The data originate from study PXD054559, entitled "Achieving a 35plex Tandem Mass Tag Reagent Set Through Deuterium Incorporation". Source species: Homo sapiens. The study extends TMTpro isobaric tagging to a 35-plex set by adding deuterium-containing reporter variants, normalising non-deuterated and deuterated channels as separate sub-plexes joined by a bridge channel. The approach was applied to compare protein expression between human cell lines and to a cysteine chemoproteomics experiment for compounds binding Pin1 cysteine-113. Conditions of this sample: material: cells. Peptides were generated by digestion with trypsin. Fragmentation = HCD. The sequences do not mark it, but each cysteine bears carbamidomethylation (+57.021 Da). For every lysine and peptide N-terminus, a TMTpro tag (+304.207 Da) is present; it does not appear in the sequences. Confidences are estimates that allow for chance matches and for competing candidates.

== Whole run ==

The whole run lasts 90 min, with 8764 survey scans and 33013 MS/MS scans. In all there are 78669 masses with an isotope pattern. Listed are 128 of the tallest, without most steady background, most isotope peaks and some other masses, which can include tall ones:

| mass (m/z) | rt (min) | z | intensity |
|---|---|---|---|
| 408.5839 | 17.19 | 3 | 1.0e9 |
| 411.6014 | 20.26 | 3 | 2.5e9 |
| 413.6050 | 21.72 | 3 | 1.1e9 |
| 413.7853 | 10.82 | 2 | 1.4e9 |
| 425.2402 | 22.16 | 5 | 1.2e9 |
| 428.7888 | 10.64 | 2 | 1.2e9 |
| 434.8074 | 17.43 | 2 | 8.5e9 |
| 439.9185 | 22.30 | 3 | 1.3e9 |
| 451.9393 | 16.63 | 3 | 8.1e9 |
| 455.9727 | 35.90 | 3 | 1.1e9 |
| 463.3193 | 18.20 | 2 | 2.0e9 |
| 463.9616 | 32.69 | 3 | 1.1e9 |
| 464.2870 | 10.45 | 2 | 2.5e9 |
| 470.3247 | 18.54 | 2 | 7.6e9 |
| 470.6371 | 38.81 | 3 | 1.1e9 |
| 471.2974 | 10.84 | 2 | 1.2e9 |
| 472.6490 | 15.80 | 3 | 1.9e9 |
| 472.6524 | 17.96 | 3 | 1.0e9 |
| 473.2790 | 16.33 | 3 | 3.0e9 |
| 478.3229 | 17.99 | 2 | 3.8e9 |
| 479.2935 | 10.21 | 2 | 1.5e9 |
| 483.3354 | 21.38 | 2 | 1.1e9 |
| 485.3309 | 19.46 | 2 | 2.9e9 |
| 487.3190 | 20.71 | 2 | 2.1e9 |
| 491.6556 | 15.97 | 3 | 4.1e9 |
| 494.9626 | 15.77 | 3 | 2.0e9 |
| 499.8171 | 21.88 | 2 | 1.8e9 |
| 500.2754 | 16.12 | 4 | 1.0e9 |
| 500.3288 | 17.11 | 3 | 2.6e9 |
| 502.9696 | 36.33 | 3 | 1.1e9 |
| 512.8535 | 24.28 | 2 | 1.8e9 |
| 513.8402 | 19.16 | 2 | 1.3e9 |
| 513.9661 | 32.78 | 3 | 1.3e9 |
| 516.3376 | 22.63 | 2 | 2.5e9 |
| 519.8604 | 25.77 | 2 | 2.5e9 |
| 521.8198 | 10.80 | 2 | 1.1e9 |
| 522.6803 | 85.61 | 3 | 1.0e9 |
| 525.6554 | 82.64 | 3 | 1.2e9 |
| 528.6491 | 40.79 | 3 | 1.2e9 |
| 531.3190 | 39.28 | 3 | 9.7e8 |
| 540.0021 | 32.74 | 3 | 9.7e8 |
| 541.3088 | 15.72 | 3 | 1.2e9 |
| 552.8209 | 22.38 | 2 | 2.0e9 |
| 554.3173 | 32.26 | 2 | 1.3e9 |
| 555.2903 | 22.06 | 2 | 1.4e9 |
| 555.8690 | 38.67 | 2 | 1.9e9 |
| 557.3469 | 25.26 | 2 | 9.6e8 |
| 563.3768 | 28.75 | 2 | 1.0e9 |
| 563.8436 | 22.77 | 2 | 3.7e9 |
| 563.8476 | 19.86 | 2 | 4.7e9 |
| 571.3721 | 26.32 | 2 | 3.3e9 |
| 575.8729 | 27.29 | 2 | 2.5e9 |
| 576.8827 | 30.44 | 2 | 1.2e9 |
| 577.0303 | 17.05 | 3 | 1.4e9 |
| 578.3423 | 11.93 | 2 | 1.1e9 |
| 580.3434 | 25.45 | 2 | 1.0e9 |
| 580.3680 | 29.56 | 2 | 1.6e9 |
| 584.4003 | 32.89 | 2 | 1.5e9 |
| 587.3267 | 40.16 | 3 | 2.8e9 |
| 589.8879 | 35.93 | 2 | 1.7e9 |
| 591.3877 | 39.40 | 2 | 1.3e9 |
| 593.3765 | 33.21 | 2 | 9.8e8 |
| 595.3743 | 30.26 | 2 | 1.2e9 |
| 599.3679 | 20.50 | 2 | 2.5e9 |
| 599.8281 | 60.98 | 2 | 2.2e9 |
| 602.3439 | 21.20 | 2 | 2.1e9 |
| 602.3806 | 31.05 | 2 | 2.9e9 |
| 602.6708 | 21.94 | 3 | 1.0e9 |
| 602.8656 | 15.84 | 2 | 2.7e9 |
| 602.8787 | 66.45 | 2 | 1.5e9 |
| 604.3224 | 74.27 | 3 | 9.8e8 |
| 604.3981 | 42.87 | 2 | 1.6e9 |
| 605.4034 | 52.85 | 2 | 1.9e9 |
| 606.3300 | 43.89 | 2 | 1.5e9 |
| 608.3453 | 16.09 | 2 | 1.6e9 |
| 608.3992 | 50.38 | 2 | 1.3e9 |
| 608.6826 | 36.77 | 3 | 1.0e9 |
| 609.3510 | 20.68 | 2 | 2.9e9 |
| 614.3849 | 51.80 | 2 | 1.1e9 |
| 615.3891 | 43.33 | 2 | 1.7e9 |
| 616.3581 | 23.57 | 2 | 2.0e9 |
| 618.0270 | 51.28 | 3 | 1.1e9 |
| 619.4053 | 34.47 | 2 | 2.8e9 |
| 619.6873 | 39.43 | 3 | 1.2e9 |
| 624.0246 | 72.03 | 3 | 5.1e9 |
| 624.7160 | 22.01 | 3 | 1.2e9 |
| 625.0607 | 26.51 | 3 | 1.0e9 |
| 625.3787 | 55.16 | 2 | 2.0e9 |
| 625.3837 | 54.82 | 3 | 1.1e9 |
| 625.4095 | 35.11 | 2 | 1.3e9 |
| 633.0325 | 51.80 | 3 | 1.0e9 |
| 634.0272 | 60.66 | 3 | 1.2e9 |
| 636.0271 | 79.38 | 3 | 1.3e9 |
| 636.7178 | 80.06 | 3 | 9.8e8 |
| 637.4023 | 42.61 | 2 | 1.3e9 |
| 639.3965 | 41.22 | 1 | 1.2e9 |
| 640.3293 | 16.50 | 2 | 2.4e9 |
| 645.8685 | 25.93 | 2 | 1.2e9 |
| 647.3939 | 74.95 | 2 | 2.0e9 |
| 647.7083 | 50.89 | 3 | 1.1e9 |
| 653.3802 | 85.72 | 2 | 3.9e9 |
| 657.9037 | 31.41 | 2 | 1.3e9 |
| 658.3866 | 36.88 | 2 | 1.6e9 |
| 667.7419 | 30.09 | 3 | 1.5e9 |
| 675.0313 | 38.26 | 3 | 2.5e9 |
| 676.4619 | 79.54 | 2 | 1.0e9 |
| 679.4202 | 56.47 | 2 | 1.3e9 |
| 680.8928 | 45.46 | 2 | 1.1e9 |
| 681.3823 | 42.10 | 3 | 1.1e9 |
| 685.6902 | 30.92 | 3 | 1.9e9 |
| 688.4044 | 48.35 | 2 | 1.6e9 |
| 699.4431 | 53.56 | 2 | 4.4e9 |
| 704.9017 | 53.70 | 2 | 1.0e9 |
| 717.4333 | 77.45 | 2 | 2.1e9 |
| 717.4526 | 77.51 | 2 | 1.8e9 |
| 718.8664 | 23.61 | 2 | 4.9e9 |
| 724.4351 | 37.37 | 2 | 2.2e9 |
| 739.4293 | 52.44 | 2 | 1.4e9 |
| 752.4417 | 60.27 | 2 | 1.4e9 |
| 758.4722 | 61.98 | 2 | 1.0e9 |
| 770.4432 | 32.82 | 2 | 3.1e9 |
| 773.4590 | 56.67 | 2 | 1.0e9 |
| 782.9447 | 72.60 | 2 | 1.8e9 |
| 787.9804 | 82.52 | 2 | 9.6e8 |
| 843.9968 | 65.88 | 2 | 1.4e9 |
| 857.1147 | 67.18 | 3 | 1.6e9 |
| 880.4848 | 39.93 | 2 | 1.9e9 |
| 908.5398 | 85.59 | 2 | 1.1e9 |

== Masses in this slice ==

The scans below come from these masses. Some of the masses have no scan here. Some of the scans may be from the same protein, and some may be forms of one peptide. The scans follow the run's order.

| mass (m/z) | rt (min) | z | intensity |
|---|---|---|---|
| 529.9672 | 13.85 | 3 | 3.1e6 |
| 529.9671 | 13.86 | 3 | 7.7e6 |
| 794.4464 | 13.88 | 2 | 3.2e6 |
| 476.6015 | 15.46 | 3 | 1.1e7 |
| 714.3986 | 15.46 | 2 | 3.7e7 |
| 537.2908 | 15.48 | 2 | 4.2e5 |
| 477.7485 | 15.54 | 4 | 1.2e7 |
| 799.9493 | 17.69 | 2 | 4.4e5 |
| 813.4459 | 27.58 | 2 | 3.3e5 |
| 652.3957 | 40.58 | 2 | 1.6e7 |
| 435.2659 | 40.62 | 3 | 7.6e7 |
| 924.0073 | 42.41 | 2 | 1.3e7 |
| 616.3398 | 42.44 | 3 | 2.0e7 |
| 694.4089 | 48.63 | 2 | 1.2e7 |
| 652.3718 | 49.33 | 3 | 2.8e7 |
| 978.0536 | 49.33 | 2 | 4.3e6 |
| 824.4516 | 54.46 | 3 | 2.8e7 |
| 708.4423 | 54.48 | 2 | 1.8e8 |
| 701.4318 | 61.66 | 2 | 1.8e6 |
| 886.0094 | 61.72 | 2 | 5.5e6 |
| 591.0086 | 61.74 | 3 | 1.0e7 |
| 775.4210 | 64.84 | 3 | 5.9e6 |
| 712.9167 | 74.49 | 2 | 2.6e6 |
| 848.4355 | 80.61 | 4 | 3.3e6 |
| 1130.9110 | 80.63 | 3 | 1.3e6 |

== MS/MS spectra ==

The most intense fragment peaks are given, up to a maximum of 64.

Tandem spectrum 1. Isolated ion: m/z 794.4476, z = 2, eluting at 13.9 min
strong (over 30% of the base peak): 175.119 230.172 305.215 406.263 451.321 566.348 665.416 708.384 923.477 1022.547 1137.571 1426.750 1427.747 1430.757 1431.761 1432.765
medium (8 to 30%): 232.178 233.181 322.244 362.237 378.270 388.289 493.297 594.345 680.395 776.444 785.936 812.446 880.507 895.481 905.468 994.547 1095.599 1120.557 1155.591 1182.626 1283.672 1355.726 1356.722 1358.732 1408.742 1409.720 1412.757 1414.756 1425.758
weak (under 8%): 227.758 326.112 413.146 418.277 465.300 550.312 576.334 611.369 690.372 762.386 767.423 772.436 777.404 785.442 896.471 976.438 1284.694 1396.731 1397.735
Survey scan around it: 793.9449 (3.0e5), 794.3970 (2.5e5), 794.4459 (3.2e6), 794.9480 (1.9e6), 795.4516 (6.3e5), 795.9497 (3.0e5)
First choice: TSTNSQVDK, very high, 99%
From: Serine incorporator 3 (SERINC3, Q13530)
Interpreted peaks:
intact tag	305.215
a1+	378.270
b1+	406.263
y1+	451.321
a2+	465.300
b2+	493.297
y2+	566.348
b3-H2O+	576.334
b3+	594.345
y3+	665.416
a4+	680.395
b4-H2O+	690.372
b4+	708.384
y4-NH3+	776.444
b5-H2O+	777.404
prec-H2O++	785.442
prec-NH3++	785.936
y5+	880.507
a6+	895.481
b6-H2O+	905.468
b6+	923.477
y6+	994.547
b7+	1022.547
y7+	1095.599
b8+	1137.571
y8+	1182.626

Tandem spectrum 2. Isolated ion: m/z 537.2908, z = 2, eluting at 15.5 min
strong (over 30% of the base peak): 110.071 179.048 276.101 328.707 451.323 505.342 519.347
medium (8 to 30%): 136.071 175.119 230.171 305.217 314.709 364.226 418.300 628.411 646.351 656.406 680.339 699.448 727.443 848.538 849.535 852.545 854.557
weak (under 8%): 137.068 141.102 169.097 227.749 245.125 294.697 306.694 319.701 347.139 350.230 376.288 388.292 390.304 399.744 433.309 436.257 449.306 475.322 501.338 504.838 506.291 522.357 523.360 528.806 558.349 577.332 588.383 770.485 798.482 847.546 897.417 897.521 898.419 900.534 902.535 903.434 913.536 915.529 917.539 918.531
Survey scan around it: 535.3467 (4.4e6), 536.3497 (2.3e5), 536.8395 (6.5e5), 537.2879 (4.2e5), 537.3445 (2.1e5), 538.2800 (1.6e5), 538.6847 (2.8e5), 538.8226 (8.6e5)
First choice: LTHAAPC, very high, 98%
From: Glutaredoxin-3 (GLRX3, O76003)
Interpreted peaks:
imm H	110.071
int. AP-CO	141.102
int. AP	169.097
y1+	179.048
y2+	276.101
intact tag	305.217
y3+	347.139
b4++	364.226
a1+	390.304
b5++	399.744
b1+	418.300
b2-H2O+	501.338
b2+	519.347
a3+	628.411
b3+	656.406
a4+	699.448
b4+	727.443
a5+	770.485
b5+	798.482

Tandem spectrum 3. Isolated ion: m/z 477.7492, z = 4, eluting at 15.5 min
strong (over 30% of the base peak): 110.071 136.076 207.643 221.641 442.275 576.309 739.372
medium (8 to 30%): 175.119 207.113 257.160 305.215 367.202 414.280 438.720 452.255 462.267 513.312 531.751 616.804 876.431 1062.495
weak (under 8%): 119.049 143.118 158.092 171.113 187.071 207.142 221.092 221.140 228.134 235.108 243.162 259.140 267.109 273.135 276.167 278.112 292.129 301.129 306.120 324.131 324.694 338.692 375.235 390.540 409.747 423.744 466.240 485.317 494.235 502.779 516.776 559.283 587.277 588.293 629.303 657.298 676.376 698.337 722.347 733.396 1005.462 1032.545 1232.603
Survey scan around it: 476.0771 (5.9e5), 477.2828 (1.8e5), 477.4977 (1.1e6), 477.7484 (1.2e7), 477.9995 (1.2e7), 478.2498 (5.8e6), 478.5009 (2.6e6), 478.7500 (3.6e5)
First choice: HAYGLGEHYNSVTR, very high, 99%
From: Deubiquitinase OTUD6B (OTUD6B, Q8N6M0)
Interpreted peaks:
imm H	110.071
imm Y	136.076
int. GL-CO	143.118
y1-NH3+	158.092
int. GL	171.113
y1+	175.119
int. GE	187.071
int. AY-CO	207.113
int. YG	221.092
b1++	221.641
int. GLG	228.134
int. AY	235.108
b2++	257.160
y2-NH3+	259.140
int. EH	267.109
int. HY-CO	273.135
y2+	276.167
int. YN	278.112
int. AYG	292.129
int. HY	301.129
intact tag	305.215
int. GEH-H2O	306.120
int. GEH	324.131
b3++	338.692
b4++	367.202
y3+	375.235
b8+++	390.540
a1+	414.280
b5++	423.744
y7++	438.720
b1+	442.275
b6++	452.255
y4+	462.267
a2+	485.317
y8-H2O++	494.235
b2+	513.312
b7++	516.776
y9++	531.751
y5-NH3+	559.283
y5+	576.309
y10++	588.293
y11++	616.804
b3+	676.376
y12++	698.337
y6-NH3+	722.347
b4+	733.396
y6+	739.372
y7+	876.431
b7+	1032.545
y9+	1062.495
y11+	1232.603

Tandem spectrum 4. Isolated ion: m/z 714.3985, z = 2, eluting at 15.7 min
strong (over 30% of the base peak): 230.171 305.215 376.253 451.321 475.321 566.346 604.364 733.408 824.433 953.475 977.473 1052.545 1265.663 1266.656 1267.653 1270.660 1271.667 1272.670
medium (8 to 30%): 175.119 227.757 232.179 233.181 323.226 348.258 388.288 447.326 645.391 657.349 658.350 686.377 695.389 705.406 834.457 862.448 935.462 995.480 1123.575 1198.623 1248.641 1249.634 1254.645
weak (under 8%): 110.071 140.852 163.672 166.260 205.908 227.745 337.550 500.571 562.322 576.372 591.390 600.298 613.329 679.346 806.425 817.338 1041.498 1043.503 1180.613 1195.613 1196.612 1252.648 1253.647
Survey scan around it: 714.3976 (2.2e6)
First choice: AVEEEDK, very high, 99%
From: 26S proteasome non-ATPase regulatory subunit 14 (PSMD14, O00487)
Interpreted peaks:
intact tag	305.215
a1+	348.258
b1+	376.253
a2+	447.326
y1+	451.321
b2+	475.321
y2+	566.346
a3+	576.372
b3+	604.364
y3+	695.389
a4+	705.406
b4+	733.408
y4-H2O+	806.425
y4+	824.433
a5+	834.457
b5+	862.448
y5-H2O+	935.462
y5+	953.475
b6+	977.473
y6+	1052.545

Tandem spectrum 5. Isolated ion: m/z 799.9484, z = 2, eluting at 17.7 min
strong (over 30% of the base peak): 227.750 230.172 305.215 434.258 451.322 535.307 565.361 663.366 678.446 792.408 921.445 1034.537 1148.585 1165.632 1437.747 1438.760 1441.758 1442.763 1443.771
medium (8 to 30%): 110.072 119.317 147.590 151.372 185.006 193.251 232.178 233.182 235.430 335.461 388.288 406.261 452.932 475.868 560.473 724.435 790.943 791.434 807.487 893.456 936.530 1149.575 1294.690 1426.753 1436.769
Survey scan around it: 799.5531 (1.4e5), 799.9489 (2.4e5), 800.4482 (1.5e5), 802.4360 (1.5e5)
First choice: ETQEELNK, very high, 99%
From: Golgin subfamily A member 5 (GOLGA5, Q8TBA6)
Interpreted peaks:
intact tag	305.215
a1+	406.261
b1+	434.258
y1+	451.322
b2+	535.307
y2+	565.361
b3+	663.366
y3+	678.446
prec-H2O++	790.943
prec-NH3++	791.434
b4+	792.408
y4+	807.487
a5+	893.456
b5+	921.445
y5+	936.530
b6+	1034.537
b7+	1148.585
y7+	1165.632

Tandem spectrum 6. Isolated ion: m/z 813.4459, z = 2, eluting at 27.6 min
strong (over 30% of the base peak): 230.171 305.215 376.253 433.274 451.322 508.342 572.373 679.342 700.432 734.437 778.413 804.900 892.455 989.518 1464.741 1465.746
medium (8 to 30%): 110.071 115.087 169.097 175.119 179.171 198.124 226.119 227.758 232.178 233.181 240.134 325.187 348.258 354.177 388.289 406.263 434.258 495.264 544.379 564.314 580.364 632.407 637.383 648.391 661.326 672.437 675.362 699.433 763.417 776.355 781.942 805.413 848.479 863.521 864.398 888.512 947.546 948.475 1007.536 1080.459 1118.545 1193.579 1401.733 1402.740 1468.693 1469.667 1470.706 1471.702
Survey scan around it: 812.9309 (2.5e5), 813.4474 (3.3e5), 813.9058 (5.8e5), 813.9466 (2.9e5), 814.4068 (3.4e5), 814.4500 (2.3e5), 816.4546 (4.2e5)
First choice: QMDVNPEGK, very high, 99%
From: Epidermal growth factor receptor (EGFR, P00533)
Interpreted peaks:
intact tag	305.215
b1+	433.274
y1+	451.322
y2+	508.342
b2+	564.314
y3+	637.383
b3-H2O+	661.326
b3+	679.342
y4+	734.437
b4+	778.413
y5+	848.479
b5+	892.455
y6+	947.546
b6+	989.518
b7+	1118.545

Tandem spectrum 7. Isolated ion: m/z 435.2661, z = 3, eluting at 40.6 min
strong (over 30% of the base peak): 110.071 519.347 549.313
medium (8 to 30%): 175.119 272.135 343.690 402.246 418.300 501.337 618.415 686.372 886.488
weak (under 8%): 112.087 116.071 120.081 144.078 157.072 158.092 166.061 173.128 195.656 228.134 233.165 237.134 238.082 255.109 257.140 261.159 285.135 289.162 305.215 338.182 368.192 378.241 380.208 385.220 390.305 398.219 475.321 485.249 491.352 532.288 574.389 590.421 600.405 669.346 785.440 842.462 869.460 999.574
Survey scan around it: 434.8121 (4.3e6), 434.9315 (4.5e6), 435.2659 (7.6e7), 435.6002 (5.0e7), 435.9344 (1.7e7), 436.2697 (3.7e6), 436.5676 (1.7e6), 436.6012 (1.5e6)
First choice: ITVHFINR, very high, 99%
From: Adrenodoxin, mitochondrial (FDX1, P10109)
Interpreted peaks:
imm H	110.071
imm R-NH3	112.087
imm F	120.081
y1-NH3+	158.092
y1+	175.119
int. IN	228.134
int. FI-CO	233.165
int. VH	237.134
int. HF-CO	257.140
int. FI	261.159
y2-NH3+	272.135
int. HF	285.135
y2+	289.162
intact tag	305.215
int. TVH	338.182
y5++	343.690
b4++	378.241
y3-NH3+	385.220
a1+	390.305
int. HFI	398.219
y3+	402.246
b1+	418.300
int. TVHF	485.249
a2+	491.352
b2-H2O+	501.337
b2+	519.347
y4-NH3+	532.288
y4+	549.313
a3+	590.421
b3-H2O+	600.405
b3+	618.415
y5-NH3+	669.346
y5+	686.372
y6+	785.440
y7-NH3+	869.460
y7+	886.488

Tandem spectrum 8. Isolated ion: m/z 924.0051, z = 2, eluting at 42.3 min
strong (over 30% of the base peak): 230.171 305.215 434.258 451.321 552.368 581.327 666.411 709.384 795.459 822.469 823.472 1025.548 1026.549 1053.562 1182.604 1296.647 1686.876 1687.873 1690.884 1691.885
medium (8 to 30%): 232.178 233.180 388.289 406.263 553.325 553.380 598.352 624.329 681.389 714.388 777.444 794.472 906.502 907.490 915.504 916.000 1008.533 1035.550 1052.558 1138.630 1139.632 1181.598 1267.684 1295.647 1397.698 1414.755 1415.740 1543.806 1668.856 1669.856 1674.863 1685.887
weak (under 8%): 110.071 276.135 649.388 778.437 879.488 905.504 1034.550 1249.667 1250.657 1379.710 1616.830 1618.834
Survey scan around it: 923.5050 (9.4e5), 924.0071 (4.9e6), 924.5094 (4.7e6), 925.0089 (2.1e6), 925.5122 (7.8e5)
First choice: EFQLTEENTK, very high, 99%
From: Poly(A) RNA polymerase, mitochondrial (MTPAP, Q9NVV4)
Interpreted peaks:
int. FQ	276.135
intact tag	305.215
a1+	406.263
b1+	434.258
y1+	451.321
y2+	552.368
b2+	581.327
y3-NH3+	649.388
y3+	666.411
a3+	681.389
b3+	709.384
y4-H2O+	777.444
a4+	794.472
y4+	795.459
b4+	822.469
b5-H2O+	905.504
y6+	1025.548
y6+ iso1	1026.549
b6-H2O+	1034.550
b6+	1052.558
y7+	1138.630
b7+	1181.598
y8-NH3+	1249.667
b8+	1295.647

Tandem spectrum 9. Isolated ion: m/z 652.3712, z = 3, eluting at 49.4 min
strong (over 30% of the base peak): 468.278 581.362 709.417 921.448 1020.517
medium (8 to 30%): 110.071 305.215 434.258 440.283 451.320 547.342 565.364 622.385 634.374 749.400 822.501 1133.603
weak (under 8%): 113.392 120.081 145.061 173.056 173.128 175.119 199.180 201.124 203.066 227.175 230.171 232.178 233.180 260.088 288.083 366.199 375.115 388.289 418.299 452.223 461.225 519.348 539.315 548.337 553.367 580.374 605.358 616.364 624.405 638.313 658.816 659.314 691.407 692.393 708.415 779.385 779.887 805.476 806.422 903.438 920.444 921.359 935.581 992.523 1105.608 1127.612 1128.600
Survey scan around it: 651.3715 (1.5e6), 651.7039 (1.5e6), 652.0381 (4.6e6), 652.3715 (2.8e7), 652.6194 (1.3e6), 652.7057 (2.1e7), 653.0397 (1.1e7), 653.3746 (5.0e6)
First choice: EISDGDVIISGNK, very high, 99%
From: Epidermal growth factor receptor (EGFR, P00533)
Interpreted peaks:
int. SG	145.061
int. DG	173.056
int. IS-CO	173.128
int. II-CO	199.180
int. IS	201.124
int. SD	203.066
int. II	227.175
int. SDG	260.088
int. DGD	288.083
intact tag	305.215
int. SDGD	375.115
b1+	434.258
y1+	451.320
a2+	519.348
b2+	547.342
y2-NH3+	548.337
y2+	565.364
y3-NH3+	605.358
b3-H2O+	616.364
y3+	622.385
b3+	634.374
y4-H2O+	691.407
y4-NH3+	692.393
y4+	709.417
b4+	749.400
y5-NH3+	805.476
b5+	806.422
y5+	822.501
b6-H2O+	903.438
b6+	921.448
y6+	935.581
a7+	992.523
b7+	1020.517
a8+	1105.608
b8+	1133.603

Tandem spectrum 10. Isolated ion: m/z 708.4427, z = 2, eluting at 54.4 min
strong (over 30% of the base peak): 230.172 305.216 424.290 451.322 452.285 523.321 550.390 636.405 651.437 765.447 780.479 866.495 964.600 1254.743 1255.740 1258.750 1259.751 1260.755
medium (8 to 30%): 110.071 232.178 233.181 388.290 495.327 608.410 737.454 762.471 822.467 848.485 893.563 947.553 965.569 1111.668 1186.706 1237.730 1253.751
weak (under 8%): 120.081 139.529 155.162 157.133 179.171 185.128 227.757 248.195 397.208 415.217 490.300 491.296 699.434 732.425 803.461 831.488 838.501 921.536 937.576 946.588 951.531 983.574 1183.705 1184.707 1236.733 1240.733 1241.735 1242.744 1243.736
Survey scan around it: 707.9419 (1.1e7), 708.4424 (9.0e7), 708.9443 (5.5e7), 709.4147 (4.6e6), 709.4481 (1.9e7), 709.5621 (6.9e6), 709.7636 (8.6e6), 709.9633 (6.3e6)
First choice: FAIETVK, very high, 99%
From: Poly(A) RNA polymerase, mitochondrial (MTPAP, Q9NVV4)
Interpreted peaks:
imm F	120.081
int. AI-CO	157.133
int. AI	185.128
intact tag	305.216
int. AIET	415.217
a1+	424.290
y1+	451.322
b1+	452.285
a2+	495.327
b2+	523.321
y2+	550.390
a3+	608.410
b3+	636.405
y3+	651.437
prec-H2O++	699.434
a4+	737.454
y4-H2O+	762.471
b4+	765.447
y4+	780.479
a5+	838.501
b5-H2O+	848.485
b5+	866.495
y5+	893.563
a6+	937.576
y6-H2O+	946.588
b6-H2O+	947.553
y6+	964.600
b6+	965.569

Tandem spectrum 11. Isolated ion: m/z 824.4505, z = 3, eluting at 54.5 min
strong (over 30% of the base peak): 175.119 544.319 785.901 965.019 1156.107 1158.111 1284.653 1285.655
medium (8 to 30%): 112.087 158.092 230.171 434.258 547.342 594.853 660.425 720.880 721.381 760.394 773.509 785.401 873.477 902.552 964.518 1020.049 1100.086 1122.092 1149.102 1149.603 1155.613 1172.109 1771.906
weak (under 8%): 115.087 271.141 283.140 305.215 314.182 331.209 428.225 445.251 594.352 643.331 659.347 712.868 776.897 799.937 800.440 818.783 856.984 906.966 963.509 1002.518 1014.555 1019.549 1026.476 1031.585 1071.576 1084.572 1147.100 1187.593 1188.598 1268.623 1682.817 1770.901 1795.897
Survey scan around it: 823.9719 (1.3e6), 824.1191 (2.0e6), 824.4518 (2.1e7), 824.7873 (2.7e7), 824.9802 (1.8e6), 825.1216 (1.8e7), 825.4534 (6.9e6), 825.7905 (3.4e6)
First choice: EIIIEERPGQELTDVNGVR, very high, 99%
From: Methylthioribose-1-phosphate isomerase (MRI1, Q9BV20)
Interpreted peaks:
imm R-NH3	112.087
y1-NH3+	158.092
y1+	175.119
int. VNG	271.141
int. PGQ	283.140
intact tag	305.215
y3-NH3+	314.182
y3+	331.209
y4-NH3+	428.225
b1+	434.258
y4+	445.251
y5+	544.319
b2+	547.342
b7++	594.352
b7++ iso1	594.853
y6+	659.347
b3+	660.425
y13++	720.880
y13++ iso1	721.381
y7+	760.394
b4+	773.509
y14++	785.401
y14++ iso1	785.901
b11++	799.937
b11++ iso1	800.440
prec-NH3+++	818.783
y8+	873.477
b5+	902.552
b14++	964.518
b14++ iso1	965.019
y9+	1002.518
y18++	1019.549
b6+	1031.585
y11+	1187.593
y11+ iso1	1188.598
y12+	1284.653
y12+ iso1	1285.655

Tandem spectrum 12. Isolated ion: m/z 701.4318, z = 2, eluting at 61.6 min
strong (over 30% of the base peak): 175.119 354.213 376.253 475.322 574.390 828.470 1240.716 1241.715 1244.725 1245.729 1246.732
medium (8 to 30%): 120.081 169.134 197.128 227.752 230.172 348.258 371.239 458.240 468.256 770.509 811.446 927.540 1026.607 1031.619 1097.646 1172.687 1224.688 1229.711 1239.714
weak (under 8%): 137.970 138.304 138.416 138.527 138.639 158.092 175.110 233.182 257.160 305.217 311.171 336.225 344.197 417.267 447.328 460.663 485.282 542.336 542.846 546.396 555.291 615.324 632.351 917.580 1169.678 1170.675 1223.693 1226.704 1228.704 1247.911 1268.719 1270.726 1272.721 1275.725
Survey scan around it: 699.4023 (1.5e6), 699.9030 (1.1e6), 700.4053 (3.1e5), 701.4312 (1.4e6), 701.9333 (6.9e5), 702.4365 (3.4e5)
First choice: AVVPVFNPVR, very high, 99%
From: PiggyBac transposable element-derived protein 1 (PGBD1, Q96JS3)
Interpreted peaks:
imm F	120.081
y1-NH3+	158.092
y1+	175.119
y2-NH3+	257.160
intact tag	305.217
int. NPV	311.171
int. PVF	344.197
a1+	348.258
y3-NH3+	354.213
y3+	371.239
b1+	376.253
a2+	447.328
int. PVFN	458.240
y4-NH3+	468.256
b2+	475.322
y4+	485.282
a3+	546.396
int. PVFNP	555.291
b3+	574.390
y5-NH3+	615.324
y5+	632.351
b5+	770.509
y7-NH3+	811.446
y7+	828.470
b6+	917.580
y8+	927.540
y9+	1026.607
b7+	1031.619

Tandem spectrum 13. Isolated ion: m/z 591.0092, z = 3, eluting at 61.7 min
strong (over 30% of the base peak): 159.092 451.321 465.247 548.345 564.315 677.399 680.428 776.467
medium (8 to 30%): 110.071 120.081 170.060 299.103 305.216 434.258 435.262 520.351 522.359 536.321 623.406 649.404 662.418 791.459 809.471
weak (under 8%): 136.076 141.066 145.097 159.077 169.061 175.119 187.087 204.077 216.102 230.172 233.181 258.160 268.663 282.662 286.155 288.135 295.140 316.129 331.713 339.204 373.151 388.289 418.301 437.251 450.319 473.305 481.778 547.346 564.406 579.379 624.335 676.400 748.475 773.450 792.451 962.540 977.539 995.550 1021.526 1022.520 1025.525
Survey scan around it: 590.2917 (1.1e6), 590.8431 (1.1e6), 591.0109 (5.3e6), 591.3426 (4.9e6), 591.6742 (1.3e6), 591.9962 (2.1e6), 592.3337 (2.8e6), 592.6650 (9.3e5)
First choice: CVLVWEGTAK, very high, 99%
From: U4/U6 small nuclear ribonucleoprotein Prp3 (PRPF3, O43395)
Interpreted peaks:
int. GT-H2O	141.066
int. GT	159.077
imm W	159.092
int. VW-CO	258.160
int. VW	286.155
int. WE-CO	288.135
intact tag	305.216
int. WE	316.129
y4-H2O++	331.713
int. WEG	373.151
a1+	437.251
y1+	451.321
b1+	465.247
y2+	522.359
a2+	536.321
b2+	564.315
y3+	623.406
a3+	649.404
y4-H2O+	662.418
b3+	677.399
y4+	680.428
a4+	748.475
b4+	776.467
y5-H2O+	791.459
y5-NH3+	792.451
y5+	809.471
b5+	962.540
y6-H2O+	977.539
y6+	995.550

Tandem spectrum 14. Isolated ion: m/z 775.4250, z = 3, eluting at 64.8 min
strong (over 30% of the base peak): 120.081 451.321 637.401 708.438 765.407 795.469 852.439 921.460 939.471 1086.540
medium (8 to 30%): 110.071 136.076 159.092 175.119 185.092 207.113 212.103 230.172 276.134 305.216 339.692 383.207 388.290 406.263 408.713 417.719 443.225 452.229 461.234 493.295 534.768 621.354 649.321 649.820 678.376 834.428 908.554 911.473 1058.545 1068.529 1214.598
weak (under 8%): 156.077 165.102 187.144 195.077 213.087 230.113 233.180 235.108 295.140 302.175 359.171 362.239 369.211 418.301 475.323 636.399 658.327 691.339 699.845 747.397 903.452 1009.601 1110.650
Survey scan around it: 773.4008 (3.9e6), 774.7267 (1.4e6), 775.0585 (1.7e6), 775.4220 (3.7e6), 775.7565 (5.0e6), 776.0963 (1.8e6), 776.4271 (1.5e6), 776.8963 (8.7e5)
First choice: TSQGSSSFQTTLSAWK, high, 90%
From: Centromere protein I (CENPI, Q92674)
Interpreted peaks:
imm F	120.081
imm W	159.092
int. SF-CO	207.113
int. QT-H2O	212.103
int. QT	230.113
int. SF	235.108
int. FQ	276.134
intact tag	305.216
b1+	406.263
y1+	451.321
b2+	493.295
b3+	621.354
y2+	637.401
b4+	678.376
y3+	708.438
b5-H2O+	747.397
b5+	765.407
y4+	795.469
b6-H2O+	834.428
b6+	852.439
y5+	908.554
a7+	911.473
b7-H2O+	921.460
b7+	939.471
y6+	1009.601
a8+	1058.545
b8-H2O+	1068.529
b8+	1086.540
y7+	1110.650
b9+	1214.598

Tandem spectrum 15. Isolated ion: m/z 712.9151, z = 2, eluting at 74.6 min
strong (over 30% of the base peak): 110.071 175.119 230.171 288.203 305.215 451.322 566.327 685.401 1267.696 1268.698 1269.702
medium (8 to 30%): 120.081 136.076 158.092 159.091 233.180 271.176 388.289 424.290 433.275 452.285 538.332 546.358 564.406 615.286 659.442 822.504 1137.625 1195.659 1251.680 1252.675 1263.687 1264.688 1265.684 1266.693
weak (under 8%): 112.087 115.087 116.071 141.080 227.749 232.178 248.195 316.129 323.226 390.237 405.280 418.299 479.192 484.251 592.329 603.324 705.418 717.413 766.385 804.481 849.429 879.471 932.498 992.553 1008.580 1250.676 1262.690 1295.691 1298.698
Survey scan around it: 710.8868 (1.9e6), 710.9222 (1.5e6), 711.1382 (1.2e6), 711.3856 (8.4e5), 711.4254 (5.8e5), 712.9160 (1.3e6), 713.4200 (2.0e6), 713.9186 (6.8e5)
First choice: QLLYWELR, very high, 99%
From: APC membrane recruitment protein 1 (AMER1, Q5JTC6)
Interpreted peaks:
imm R-NH3	112.087
imm Y	136.076
y1-NH3+	158.092
imm W	159.091
y1+	175.119
y2-NH3+	271.176
y2+	288.203
intact tag	305.215
int. LLY	390.237
a1+	405.280
b1+	433.275
int. YWE	479.192
b2+	546.358
y4+	603.324
b3+	659.442
y5+	766.385
b4+	822.504
y6+	879.471
y7+	992.553
b5+	1008.580
b6+	1137.625

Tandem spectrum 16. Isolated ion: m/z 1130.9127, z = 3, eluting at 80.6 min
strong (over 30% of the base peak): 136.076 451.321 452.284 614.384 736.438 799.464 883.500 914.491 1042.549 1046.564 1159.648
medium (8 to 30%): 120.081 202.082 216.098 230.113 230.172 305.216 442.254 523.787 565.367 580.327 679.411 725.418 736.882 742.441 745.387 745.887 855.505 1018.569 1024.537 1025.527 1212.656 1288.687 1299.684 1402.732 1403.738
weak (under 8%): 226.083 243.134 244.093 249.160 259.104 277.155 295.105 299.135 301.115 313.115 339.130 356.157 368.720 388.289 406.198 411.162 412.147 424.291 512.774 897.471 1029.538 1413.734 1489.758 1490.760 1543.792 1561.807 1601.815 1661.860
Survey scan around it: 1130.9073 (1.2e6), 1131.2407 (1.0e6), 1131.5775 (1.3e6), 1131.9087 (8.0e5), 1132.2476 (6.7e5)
First choice: FINGFYLENSATQSTNSGIQN[Deamidated]GQYK, very high, 99%
From: E3 ubiquitin-protein ligase XIAP (XIAP, P98170)
Interpreted peaks:
imm F	120.081
imm Y	136.076
int. NS	202.082
int. QS	216.098
int. EN-H2O	226.083
int. TQ	230.113
int. LE	243.134
int. EN	244.093
int. YL-CO	249.160
int. NSG	259.104
int. YL	277.155
int. QN[Deamidated]G	301.115
intact tag	305.216
int. YLE	406.198
a1+	424.291
y1+	451.321
b1+	452.284
b2+	565.367
y2+	614.384
b3+	679.411
y3-NH3+	725.418
b4+	736.438
y3+	742.441
y4+	799.464
a5+	855.505
b5+	883.500
y5-NH3+	897.471
y5+	914.491
a6+	1018.569
y6-NH3+	1025.527
b6-NH3+	1029.538
y6+	1042.549
b6+	1046.564
b7+	1159.648
y8+	1212.656
b8+	1288.687
y9+	1299.684
b9+	1402.732
b9+ iso1	1403.738
y10+	1413.734
b10+	1489.758
b10+ iso1	1490.760
y12+	1601.815
b12+	1661.860

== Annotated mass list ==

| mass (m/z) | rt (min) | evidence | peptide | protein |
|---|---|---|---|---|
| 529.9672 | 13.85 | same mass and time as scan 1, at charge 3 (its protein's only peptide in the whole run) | TSTNSQVDK | SERINC3 (rests on one peptide) |
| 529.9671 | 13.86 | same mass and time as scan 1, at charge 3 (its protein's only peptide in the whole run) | TSTNSQVDK | SERINC3 (rests on one peptide) |
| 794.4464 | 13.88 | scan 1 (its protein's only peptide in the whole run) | TSTNSQVDK | SERINC3 (rests on one peptide) |
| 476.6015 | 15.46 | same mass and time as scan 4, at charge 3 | AVEEEDK | PSMD14 |
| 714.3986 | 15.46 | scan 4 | AVEEEDK | PSMD14 |
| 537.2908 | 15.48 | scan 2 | LTHAAPC | GLRX3 |
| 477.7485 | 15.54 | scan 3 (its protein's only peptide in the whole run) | HAYGLGEHYNSVTR | OTUD6B (rests on one peptide) |
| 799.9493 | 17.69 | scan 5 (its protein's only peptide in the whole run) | ETQEELNK | GOLGA5 (rests on one peptide) |
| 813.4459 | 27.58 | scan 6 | QMDVNPEGK | EGFR |
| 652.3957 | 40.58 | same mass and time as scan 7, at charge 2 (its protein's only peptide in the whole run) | ITVHFINR | FDX1 (rests on one peptide) |
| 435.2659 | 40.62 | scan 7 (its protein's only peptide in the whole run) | ITVHFINR | FDX1 (rests on one peptide) |
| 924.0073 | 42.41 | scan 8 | EFQLTEENTK | MTPAP |
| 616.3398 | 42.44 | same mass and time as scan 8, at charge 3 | EFQLTEENTK | MTPAP |
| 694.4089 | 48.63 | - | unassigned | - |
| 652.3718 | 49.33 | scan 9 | EISDGDVIISGNK | EGFR |
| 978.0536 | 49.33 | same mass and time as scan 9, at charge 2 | EISDGDVIISGNK | EGFR |
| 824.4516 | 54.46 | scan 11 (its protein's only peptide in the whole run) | EIIIEERPGQELTDVNGVR | MRI1 (rests on one peptide) |
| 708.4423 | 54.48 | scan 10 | FAIETVK | MTPAP |
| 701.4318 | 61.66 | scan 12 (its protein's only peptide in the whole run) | AVVPVFNPVR | PGBD1 (rests on one peptide) |
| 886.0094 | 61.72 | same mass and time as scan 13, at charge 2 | CVLVWEGTAK | PRPF3 |
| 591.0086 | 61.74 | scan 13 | CVLVWEGTAK | PRPF3 |
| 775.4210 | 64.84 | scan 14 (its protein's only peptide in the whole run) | TSQGSSSFQTTLSAWK | CENPI (rests on one peptide) |
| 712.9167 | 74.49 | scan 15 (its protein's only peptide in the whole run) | QLLYWELR | AMER1 (rests on one peptide) |
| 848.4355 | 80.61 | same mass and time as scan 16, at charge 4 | FINGFYLENSATQSTNSGIQN[Deamidated]GQYK | XIAP |
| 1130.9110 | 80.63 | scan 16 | FINGFYLENSATQSTNSGIQN[Deamidated]GQYK | XIAP |

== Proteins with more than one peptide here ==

- Scans 6 and 9: 2 peptides of Epidermal growth factor receptor (EGFR, P00533). These scans cover residues 276-284 and 455-467 of its 1210 residues.
- Scans 8 and 10: 2 peptides of Poly(A) RNA polymerase, mitochondrial (MTPAP, Q9NVV4). These scans cover residues 196-205 and 549-555 of its 582 residues.